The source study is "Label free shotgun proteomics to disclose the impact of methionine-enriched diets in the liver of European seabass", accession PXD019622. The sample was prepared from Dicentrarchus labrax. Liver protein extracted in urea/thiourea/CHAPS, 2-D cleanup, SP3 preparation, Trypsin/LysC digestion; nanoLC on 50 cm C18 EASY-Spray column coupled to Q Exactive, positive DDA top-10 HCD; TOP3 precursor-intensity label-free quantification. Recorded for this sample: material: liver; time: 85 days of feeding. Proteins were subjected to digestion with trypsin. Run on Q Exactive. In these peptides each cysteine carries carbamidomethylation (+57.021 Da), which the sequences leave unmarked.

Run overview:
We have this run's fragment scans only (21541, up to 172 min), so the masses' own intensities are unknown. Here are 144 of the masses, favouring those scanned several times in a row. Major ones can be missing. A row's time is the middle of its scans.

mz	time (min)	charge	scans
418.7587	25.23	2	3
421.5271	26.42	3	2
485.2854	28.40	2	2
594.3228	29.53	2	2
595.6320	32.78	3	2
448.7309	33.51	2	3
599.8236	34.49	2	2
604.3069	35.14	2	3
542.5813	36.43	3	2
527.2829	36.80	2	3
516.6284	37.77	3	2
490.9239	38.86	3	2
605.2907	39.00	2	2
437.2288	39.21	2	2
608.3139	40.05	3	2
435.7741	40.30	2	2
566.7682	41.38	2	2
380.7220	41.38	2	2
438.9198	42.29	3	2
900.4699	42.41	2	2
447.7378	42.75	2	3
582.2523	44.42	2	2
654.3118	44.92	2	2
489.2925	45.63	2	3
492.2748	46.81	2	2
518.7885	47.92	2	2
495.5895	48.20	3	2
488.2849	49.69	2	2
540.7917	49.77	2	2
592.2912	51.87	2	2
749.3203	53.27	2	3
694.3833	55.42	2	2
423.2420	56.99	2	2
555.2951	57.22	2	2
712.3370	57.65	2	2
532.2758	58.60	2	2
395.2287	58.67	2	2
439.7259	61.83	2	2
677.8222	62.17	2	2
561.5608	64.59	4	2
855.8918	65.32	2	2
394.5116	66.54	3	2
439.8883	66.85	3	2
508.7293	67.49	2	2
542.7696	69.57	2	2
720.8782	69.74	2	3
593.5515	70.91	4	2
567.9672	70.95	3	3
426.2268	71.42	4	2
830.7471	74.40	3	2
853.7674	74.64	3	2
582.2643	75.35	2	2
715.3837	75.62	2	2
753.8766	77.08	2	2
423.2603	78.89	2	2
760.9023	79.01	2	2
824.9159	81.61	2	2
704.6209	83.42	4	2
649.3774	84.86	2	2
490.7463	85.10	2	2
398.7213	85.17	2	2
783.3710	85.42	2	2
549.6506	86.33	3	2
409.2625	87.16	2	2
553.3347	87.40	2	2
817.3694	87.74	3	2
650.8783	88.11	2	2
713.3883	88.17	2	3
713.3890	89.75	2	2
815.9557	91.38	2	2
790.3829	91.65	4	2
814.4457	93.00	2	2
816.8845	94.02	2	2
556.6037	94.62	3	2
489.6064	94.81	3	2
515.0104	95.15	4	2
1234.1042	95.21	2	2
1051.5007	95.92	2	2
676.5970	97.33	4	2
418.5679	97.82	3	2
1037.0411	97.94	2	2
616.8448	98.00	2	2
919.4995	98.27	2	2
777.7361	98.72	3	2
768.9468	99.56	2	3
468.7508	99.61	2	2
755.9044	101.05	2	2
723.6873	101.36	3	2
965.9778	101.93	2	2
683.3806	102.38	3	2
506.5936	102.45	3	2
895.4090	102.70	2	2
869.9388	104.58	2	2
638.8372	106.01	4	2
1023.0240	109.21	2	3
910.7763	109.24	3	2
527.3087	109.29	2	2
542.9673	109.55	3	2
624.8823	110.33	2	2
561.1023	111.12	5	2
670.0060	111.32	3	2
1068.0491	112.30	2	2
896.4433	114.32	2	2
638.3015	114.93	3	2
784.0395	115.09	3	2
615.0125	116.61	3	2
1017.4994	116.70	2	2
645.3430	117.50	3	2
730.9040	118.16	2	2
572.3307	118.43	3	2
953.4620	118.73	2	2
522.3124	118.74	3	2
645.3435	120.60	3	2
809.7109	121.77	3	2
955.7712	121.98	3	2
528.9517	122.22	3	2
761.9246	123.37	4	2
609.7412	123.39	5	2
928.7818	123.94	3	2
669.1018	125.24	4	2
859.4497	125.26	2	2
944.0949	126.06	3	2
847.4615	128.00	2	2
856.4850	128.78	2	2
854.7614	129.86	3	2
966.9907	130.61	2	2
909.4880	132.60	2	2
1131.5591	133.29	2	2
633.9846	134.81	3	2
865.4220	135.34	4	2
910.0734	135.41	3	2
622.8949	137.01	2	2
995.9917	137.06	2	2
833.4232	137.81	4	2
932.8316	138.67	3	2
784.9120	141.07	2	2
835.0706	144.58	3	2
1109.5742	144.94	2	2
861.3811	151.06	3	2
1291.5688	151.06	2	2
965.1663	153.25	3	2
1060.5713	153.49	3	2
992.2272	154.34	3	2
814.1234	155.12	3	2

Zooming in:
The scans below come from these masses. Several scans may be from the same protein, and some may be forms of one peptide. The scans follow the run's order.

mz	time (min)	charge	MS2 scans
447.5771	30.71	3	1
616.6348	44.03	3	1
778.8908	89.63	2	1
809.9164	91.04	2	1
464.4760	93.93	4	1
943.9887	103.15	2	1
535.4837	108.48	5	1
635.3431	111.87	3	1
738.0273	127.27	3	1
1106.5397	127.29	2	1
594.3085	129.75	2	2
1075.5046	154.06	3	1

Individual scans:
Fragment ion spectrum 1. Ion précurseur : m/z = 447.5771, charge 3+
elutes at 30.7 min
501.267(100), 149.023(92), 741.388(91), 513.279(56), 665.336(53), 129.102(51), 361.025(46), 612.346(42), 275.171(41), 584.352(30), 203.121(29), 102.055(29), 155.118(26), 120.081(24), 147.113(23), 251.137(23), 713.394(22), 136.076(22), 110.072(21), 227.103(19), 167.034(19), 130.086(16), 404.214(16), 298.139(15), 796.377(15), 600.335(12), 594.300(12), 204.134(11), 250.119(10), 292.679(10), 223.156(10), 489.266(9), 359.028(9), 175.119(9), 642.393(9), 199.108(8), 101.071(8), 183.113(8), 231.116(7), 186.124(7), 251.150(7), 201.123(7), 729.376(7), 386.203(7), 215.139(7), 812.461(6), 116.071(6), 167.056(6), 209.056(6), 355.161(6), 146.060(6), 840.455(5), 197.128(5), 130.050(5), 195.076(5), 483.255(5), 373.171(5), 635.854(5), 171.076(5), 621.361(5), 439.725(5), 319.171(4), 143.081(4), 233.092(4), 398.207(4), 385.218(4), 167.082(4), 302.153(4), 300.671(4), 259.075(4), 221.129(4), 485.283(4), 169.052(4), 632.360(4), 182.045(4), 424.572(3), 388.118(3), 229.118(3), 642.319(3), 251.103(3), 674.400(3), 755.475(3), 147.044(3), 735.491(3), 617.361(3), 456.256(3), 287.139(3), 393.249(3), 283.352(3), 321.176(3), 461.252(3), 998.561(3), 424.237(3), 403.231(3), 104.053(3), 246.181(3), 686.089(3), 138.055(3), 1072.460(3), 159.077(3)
Likeliest peptide: LRDAGVEVPEAGK (0.99)
Protein: Endoplasmic reticulum transmembrane protein (bcap31, A0A8P4G088)
Interpreted peaks: 102.055 E immonium; 129.102 y1-H2O; 130.086 y1-NH3; 147.113 y1; 186.124 y2-H2O; 204.134 y2; 251.137 y5(2+); 275.171 y3; 298.139 int PEA; 300.671 y6(2+); 355.161 int PEAG; 385.218 b3; 386.203 y4-H2O; 404.214 y4; 456.256 b4; 483.255 y5-H2O; 485.283 a5; 501.267 y5; 513.279 b5; 584.352 a6; 600.335 y6; 612.346 b6; 713.394 a7; 729.376 y7; 741.388 b7; 812.461 a8; 840.455 b8

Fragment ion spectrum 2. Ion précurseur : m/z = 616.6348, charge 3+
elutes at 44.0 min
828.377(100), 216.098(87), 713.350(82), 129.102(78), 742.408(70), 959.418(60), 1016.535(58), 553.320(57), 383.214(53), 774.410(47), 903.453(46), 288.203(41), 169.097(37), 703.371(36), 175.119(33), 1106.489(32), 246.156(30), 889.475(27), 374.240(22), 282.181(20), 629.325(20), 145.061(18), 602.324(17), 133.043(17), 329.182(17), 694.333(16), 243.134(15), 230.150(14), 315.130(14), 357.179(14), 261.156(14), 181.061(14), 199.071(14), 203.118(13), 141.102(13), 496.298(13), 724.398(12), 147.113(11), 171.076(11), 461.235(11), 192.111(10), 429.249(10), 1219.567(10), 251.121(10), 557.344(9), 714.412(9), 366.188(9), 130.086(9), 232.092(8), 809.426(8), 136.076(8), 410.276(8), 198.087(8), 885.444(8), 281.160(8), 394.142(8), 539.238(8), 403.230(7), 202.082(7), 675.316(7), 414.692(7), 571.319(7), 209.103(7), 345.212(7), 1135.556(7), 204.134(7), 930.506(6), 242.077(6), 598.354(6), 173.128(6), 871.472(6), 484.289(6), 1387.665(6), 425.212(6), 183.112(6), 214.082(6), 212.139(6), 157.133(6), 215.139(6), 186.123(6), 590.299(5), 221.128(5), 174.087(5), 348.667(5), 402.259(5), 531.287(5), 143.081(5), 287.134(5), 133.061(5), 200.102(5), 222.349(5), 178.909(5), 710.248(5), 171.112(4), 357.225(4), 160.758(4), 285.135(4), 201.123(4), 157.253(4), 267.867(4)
Likeliest peptide: SGSTKPAIFMDCGIHAR (0.99)
Protein: Carboxypeptidase B1 (tissue) (A0A8C4EG06)
Interpreted peaks: 133.043 C(cam) immonium; 141.102 int PA-CO; 145.061 b2; 169.097 int PA; 171.112 int GI; 175.119 y1; 192.111 y3(2+); 209.103 int HA; 212.139 int TK-H2O; 214.082 b3-H2O; 230.150 int TK; 232.092 b3; 246.156 y2; 282.181 int PAI; 315.130 b4-H2O; 348.667 y6-NH3(2+); 357.179 y6(2+); 366.188 y3-NH3; 383.214 y3; 394.142 int FMD; 410.276 int KPAI; 414.692 y7(2+); 429.249 int PAIF; 461.235 b5; 496.298 y4; 553.320 y5; 629.325 b7; 675.316 int PAIFMD; 694.333 y12(2+); 713.350 y6; 714.412 a8; 724.398 b8-H2O; 742.408 b8; 828.377 y7; 871.472 b9-H2O; 889.475 b9; 959.418 y8; 1106.489 y9; 1219.567 y10; 1387.665 y12

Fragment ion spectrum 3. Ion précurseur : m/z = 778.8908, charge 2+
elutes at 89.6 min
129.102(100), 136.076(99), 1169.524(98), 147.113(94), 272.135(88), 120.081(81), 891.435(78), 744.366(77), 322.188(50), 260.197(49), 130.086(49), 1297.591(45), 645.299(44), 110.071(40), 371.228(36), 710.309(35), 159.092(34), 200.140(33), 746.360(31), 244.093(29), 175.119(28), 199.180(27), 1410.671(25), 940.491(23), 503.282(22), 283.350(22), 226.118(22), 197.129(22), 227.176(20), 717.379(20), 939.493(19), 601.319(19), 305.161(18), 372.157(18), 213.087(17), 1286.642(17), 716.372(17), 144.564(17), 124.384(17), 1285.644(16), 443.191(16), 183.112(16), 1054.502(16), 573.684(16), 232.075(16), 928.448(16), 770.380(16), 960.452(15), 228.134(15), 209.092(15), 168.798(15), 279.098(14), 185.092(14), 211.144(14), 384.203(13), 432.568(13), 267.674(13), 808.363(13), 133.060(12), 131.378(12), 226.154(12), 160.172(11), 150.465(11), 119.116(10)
Likeliest peptide: RDPEFVFYDQLK (0.99)
Protein: BOS complex subunit NCLN (ncln, A0A8P4GIH9)
Interpreted peaks: 120.081 F immonium; 129.102 y1-H2O; 130.086 y1-NH3; 136.076 Y immonium; 147.113 y1; 185.092 int DP-CO; 213.087 int DP; 244.093 int DQ; 260.197 y2; 272.135 b2; 279.098 int YD; 371.228 y3-NH3; 503.282 y4; 645.299 b5; 716.372 a6; 744.366 b6; 770.380 precursor-NH3(2+); 891.435 b7; 1054.502 b8; 1169.524 b9; 1285.644 y10; 1286.642 y10 M+1; 1297.591 b10; 1410.671 b11

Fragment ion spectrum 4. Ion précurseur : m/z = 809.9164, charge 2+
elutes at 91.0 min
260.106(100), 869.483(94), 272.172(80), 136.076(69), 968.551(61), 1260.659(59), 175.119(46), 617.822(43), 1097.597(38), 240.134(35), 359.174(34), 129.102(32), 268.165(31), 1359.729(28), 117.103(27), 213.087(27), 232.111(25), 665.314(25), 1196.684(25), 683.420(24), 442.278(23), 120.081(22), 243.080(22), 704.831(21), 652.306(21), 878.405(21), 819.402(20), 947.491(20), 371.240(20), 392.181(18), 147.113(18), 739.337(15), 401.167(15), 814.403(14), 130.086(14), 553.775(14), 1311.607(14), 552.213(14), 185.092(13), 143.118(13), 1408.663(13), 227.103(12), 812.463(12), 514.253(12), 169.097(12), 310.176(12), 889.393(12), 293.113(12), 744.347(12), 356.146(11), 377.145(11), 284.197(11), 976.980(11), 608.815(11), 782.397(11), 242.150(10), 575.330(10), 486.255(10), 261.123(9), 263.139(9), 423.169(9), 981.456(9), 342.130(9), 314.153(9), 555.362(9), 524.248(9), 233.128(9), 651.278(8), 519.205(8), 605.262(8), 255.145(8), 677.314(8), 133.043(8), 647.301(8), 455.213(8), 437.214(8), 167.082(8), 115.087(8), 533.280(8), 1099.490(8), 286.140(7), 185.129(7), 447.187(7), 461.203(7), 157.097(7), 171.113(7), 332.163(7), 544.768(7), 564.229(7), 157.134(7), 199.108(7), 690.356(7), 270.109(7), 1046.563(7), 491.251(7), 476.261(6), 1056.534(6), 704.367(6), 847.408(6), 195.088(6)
Likeliest peptide: VCVYEVGEQIAVPR (0.99)
Protein: Dynein cytoplasmic 1 intermediate chain 2 (A0A8C4ISQ6)
Interpreted peaks: 129.102 int VG-CO; 133.043 C(cam) immonium; 136.076 Y immonium; 143.118 int AV-CO; 157.097 int VG; 157.134 int IA-CO; 171.113 int AV; 175.119 y1; 185.129 int IA; 232.111 a2; 242.150 int QI; 255.145 y2-NH3; 260.106 b2; 263.139 int VY; 268.165 int AVP; 272.172 y2; 284.197 int IAV; 286.140 int EVG; 293.113 int YE; 359.174 b3; 371.240 y3; 392.181 int VYE; 423.169 int CVY; 442.278 y4; 491.251 int VYEV; 552.213 int CVYE; 555.362 y5; 651.278 b5; 683.420 y6; 812.463 y7; 869.483 y8; 968.551 y9; 1097.597 y10; 1260.659 y11; 1359.729 y12

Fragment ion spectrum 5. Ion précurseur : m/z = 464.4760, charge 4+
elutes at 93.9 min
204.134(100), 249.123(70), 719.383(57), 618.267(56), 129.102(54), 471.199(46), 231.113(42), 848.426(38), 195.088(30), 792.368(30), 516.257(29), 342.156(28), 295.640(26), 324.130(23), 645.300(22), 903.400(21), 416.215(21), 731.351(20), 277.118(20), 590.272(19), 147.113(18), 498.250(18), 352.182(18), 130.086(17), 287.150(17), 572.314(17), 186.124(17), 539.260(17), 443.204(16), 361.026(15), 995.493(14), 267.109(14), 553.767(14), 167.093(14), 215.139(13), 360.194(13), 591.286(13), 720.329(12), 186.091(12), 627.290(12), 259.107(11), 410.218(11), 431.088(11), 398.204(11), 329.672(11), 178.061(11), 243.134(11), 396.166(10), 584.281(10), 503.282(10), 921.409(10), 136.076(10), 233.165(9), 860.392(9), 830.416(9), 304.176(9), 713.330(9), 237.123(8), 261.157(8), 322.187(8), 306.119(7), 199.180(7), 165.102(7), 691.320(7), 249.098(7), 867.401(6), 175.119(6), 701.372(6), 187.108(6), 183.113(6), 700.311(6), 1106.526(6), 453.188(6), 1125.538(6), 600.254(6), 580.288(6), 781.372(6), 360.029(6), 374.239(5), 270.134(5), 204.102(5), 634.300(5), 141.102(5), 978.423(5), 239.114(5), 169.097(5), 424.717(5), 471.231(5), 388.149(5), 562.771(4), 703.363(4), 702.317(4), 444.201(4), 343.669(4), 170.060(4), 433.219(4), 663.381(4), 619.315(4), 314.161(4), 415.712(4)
Likeliest peptide: no confident match

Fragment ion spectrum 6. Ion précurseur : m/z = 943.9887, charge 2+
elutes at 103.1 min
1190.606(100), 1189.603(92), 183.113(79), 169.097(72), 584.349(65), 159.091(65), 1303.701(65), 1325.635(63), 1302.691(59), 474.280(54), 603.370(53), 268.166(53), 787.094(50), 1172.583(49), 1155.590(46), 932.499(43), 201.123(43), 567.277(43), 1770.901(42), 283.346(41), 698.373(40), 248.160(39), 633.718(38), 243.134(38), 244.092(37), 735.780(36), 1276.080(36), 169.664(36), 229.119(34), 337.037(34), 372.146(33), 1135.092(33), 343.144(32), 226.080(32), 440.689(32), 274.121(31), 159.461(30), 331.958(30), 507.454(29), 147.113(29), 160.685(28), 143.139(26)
Likeliest peptide: EVENLIQENSQLLETK (0.90)
Protein: C-Jun-amino-terminal kinase-interacting protein 4 (spag9a, A0A8C4P0T2)
Interpreted peaks: 147.113 y1; 201.123 a2; 229.119 b2; 248.160 y2; 567.277 b5-H2O; 603.370 y5; 698.373 b6; 932.499 y8; 1172.583 y10-NH3; 1189.603 y10; 1190.606 y10 M+1; 1302.691 y11; 1303.701 y11 M+1

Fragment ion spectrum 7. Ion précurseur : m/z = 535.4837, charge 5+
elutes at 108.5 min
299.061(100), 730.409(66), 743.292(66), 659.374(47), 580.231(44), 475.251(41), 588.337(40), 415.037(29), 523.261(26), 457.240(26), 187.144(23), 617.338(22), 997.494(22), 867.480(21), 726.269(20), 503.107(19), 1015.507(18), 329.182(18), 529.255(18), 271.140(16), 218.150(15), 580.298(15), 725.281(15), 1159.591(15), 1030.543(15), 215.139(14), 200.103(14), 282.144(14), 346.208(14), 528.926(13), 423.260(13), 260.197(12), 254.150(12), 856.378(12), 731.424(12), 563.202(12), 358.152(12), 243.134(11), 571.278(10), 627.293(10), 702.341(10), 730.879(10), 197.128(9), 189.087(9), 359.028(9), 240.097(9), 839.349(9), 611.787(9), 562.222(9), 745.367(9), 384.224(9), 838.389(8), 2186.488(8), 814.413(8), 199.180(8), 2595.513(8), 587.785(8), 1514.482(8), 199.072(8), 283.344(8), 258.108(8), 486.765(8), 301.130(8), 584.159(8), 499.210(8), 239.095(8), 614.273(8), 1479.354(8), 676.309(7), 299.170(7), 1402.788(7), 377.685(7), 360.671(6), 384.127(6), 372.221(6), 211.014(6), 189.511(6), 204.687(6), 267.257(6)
Likeliest peptide: AAQLVDKDSSVVSTLEYHLGHYLK (0.90)
Protein: BOS complex subunit NCLN (ncln, A0A8P4GIH9)
Interpreted peaks: 260.197 y2; 271.140 b3; 384.224 b4; 423.260 y3; 580.298 y9(2+); 617.338 y5; 730.879 y12(2+); 867.480 y7; 997.494 b10-H2O; 1015.507 b10; 1030.543 y8; 1159.591 y9

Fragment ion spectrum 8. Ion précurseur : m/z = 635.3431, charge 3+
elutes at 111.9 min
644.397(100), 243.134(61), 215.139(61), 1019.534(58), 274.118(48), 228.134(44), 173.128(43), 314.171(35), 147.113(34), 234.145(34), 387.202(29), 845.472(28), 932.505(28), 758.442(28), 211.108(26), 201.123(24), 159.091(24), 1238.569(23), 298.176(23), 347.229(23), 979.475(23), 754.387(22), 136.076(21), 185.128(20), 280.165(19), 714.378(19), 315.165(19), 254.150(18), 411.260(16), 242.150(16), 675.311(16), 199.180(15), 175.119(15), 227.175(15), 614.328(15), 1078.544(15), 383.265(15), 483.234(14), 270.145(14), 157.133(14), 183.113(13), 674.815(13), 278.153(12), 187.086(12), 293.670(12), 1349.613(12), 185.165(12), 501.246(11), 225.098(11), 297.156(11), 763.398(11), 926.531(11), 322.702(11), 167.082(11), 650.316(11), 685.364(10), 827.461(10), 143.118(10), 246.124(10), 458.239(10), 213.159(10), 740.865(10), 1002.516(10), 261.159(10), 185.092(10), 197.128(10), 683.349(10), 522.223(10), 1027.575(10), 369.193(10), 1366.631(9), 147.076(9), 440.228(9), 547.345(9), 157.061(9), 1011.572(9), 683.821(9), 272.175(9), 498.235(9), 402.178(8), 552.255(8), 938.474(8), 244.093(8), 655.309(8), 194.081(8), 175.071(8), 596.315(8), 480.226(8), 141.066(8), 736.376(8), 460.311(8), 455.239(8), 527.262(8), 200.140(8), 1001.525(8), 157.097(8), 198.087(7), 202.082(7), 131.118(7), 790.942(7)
Likeliest peptide: VQSWIASISSSNPSLISK (0.99)
Protein: Carboxypeptidase B1 (tissue) (A0A8C4EG06)
Interpreted peaks: 147.113 y1; 159.091 W immonium; 200.140 a2; 211.108 b2-NH3; 228.134 b2; 234.145 y2; 280.165 int PSL-H2O; 297.156 b3-H2O; 298.176 int PSL; 315.165 b3; 322.702 y6(2+); 347.229 y3; 369.193 int SWI-H2O; 387.202 int SWI; 402.178 int QSW; 411.260 int PSLI; 458.239 y9-NH3(2+); 460.311 y4; 483.234 b4-H2O; 501.246 b4; 547.345 y5; 596.315 b5-H2O; 614.328 b5; 644.397 y6; 685.364 b6; 754.387 b7-H2O; 758.442 y7; 827.461 y8-H2O; 845.472 y8; 932.505 y9; 1001.525 y10-H2O; 1002.516 y10-NH3; 1019.534 y10
Likely interfering peptide: LEALIQCVSELKDEMK [z=3] - 243.134 b2; 278.153 y2; 314.171 b3; 522.223 y4; 650.316 y5; 763.398 y6; 979.475 y8; 1078.544 y9; 1238.569 y10; 1366.631 y11

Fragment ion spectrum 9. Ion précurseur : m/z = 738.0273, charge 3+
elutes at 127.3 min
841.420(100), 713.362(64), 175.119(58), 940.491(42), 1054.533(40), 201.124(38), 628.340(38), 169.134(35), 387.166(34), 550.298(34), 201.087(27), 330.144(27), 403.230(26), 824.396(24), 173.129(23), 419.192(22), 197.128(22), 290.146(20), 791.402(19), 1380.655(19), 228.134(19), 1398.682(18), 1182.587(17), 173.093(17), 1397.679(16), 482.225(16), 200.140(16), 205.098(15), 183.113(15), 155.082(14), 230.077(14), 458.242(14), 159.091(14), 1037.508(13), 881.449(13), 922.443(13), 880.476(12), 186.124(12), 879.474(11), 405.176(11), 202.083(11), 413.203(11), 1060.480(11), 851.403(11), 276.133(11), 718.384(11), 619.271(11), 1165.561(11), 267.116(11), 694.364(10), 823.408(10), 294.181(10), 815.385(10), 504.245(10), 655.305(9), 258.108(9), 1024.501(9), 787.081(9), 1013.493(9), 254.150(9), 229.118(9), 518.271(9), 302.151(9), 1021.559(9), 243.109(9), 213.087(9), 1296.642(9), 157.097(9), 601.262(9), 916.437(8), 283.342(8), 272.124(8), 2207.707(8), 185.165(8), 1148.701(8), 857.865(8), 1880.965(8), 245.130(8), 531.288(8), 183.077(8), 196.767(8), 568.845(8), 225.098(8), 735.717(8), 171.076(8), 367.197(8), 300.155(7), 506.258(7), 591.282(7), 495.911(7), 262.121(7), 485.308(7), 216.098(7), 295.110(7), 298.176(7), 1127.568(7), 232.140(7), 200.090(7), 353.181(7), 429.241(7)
Likeliest peptide: EAFGVDPVTNQNVQYFLDR (0.99)
Protein: Protein-serine/threonine kinase (A0A8C4GUY5)
Interpreted peaks: 157.097 int GV; 169.134 int PV-CO; 173.093 a2; 173.129 int VT-CO; 175.119 y1; 183.077 b2-H2O; 183.113 int VT-H2O; 197.128 int PV; 200.140 int VQ-CO; 201.087 b2; 201.124 int VT; 205.098 int FG; 213.087 int DP; 216.098 int TN; 228.134 int VQ; 229.118 int LD; 243.109 int NQ; 272.124 int GVD; 276.133 int AFG; 290.146 y2; 298.176 int PVT; 330.144 b3-H2O; 387.166 b4-H2O; 403.230 y3; 405.176 b4; 413.203 int DPVT; 419.192 int FGVD; 504.245 b5; 550.298 y4; 601.262 b6-H2O; 619.271 b6; 713.362 y5; 815.385 b8; 823.408 y6-H2O; 824.396 y6-NH3; 841.420 y6; 916.437 b9; 940.491 y7; 1037.508 y8-NH3; 1054.533 y8; 1165.561 y9-NH3; 1182.587 y9; 1296.642 y10; 1380.655 y11-NH3; 1397.679 y11; 1398.682 y11 M+1

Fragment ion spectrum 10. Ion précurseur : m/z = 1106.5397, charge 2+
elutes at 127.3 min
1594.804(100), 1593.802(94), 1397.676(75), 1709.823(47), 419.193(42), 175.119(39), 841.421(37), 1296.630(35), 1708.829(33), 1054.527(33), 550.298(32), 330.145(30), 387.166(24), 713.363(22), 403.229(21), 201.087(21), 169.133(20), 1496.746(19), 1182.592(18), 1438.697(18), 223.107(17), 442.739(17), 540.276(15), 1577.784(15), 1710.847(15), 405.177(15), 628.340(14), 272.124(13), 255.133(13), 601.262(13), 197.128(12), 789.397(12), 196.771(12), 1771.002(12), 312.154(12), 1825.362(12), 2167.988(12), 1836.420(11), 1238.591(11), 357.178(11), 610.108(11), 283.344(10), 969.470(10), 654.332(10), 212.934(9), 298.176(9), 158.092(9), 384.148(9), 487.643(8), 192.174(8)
The same neutral mass as scan 9, at another charge and at about the same time. Recurring here: scan 9's y3, y4, y5, y6, y8, y9, y10 and y11.
Likeliest peptide: EAFGVDPVTNQNVQYFLDR (0.99)
Protein: Protein-serine/threonine kinase (A0A8C4GUY5)
Interpreted peaks: 158.092 y1-NH3; 169.133 int PV-CO; 175.119 y1; 197.128 int PV; 201.087 b2; 272.124 int GVD; 298.176 int PVT; 312.154 int VDP; 330.145 b3-H2O; 387.166 b4-H2O; 403.229 y3; 405.177 b4; 419.193 int FGVD; 540.276 int PVTNQ; 550.298 y4; 601.262 b6-H2O; 713.363 y5; 841.421 y6; 1054.527 y8; 1182.592 y9; 1296.630 y10; 1397.676 y11; 1496.746 y12; 1593.802 y13; 1594.804 y13 M+1; 1708.829 y14; 1709.823 y14 M+1

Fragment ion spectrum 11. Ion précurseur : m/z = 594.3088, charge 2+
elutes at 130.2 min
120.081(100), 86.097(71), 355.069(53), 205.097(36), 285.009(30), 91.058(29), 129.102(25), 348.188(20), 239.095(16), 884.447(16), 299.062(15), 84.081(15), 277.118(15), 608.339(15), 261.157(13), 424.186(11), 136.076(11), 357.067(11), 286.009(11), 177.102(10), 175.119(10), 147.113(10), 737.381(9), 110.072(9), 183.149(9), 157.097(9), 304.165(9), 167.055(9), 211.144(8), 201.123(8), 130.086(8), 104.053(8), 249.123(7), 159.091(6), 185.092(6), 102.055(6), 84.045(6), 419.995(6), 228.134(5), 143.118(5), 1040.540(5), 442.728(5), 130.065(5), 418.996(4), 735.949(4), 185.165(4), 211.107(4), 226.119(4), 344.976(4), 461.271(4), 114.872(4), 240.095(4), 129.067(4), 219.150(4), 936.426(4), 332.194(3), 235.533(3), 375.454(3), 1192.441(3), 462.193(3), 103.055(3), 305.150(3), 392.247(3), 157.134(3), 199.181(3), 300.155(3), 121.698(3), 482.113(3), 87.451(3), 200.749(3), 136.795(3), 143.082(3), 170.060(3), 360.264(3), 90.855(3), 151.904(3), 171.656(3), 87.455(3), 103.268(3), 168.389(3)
Likeliest peptide: FGVFEFLSNK (0.99)
Protein: Uncharacterized protein (slc25a1b, A0A8P4GNK8)
Interpreted peaks: 84.045 E-H2O immonium; 84.081 K-NH3 immonium; 86.097 L/I immonium; 102.055 E immonium; 120.081 F immonium; 129.102 y1-H2O; 130.086 y1-NH3; 147.113 y1; 157.097 int GV; 177.102 a2; 201.123 int LS; 205.097 b2; 249.123 int FE-CO; 261.157 y2; 277.118 int FE; 304.165 b3; 348.188 y3; 424.186 int FEF; 442.728 y7(2+); 461.271 y4; 608.339 y5; 737.381 y6; 884.447 y7; 1040.540 y9

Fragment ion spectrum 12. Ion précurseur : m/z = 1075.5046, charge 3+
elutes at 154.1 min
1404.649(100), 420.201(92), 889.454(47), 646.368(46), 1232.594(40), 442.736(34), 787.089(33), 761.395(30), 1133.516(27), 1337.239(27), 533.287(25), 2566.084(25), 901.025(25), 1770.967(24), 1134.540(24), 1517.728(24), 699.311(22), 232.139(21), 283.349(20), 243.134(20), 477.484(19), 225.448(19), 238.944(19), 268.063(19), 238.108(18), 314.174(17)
Likeliest peptide: NTESLFEELSSAGNDLIGDVDEGADLLGMGR (0.90)
Protein: a variant or close relative of C-Jun-amino-terminal kinase-interacting protein 4 (spag9a, A0A8C4P0T2)
Interpreted peaks: 232.139 y2; 243.134 int EL; 420.201 y4; 533.287 y5; 646.368 y6; 761.395 y7; 889.454 y9; 1133.516 y11; 1232.594 y12; 1404.649 y14; 1517.728 y15

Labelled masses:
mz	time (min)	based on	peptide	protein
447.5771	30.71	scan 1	LRDAGVEVPEAGK	bcap31
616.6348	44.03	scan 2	SGSTKPAIFMDCGIHAR	Carboxypeptidase B1 (tissue) (A0A8C4EG06)
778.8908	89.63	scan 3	RDPEFVFYDQLK	ncln
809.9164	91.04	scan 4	VCVYEVGEQIAVPR	Dynein cytoplasmic 1 intermediate chain 2 (A0A8C4ISQ6)
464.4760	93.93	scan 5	unknown	-
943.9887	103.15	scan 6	EVENLIQENSQLLETK	spag9a
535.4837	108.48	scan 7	AAQLVDKDSSVVSTLEYHLGHYLK	ncln
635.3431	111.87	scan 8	VQSWIASISSSNPSLISK	Carboxypeptidase B1 (tissue) (A0A8C4EG06)
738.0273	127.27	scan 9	EAFGVDPVTNQNVQYFLDR	Protein-serine/threonine kinase (A0A8C4GUY5)
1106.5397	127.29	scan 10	EAFGVDPVTNQNVQYFLDR	Protein-serine/threonine kinase (A0A8C4GUY5)
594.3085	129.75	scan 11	FGVFEFLSNK	slc25a1b
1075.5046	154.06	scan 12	NTESLFEELSSAGNDLIGDVDEGADLLGMGR	a variant or close relative of spag9a

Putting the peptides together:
- Scans 2 and 8: 2 peptides of Carboxypeptidase B1 (tissue) (A0A8C4EG06). These scans cover residues 156-173 and 194-210 of its 449 residues.
- Scans 3 and 7: 2 peptides of BOS complex subunit NCLN (ncln, A0A8P4GIH9). These scans cover residues 477-500 and 512-523 of its 576 residues.
- Scans 6 and 12: 2 peptides of C-Jun-amino-terminal kinase-interacting protein 4 (spag9a, A0A8C4P0T2) or of its close relatives.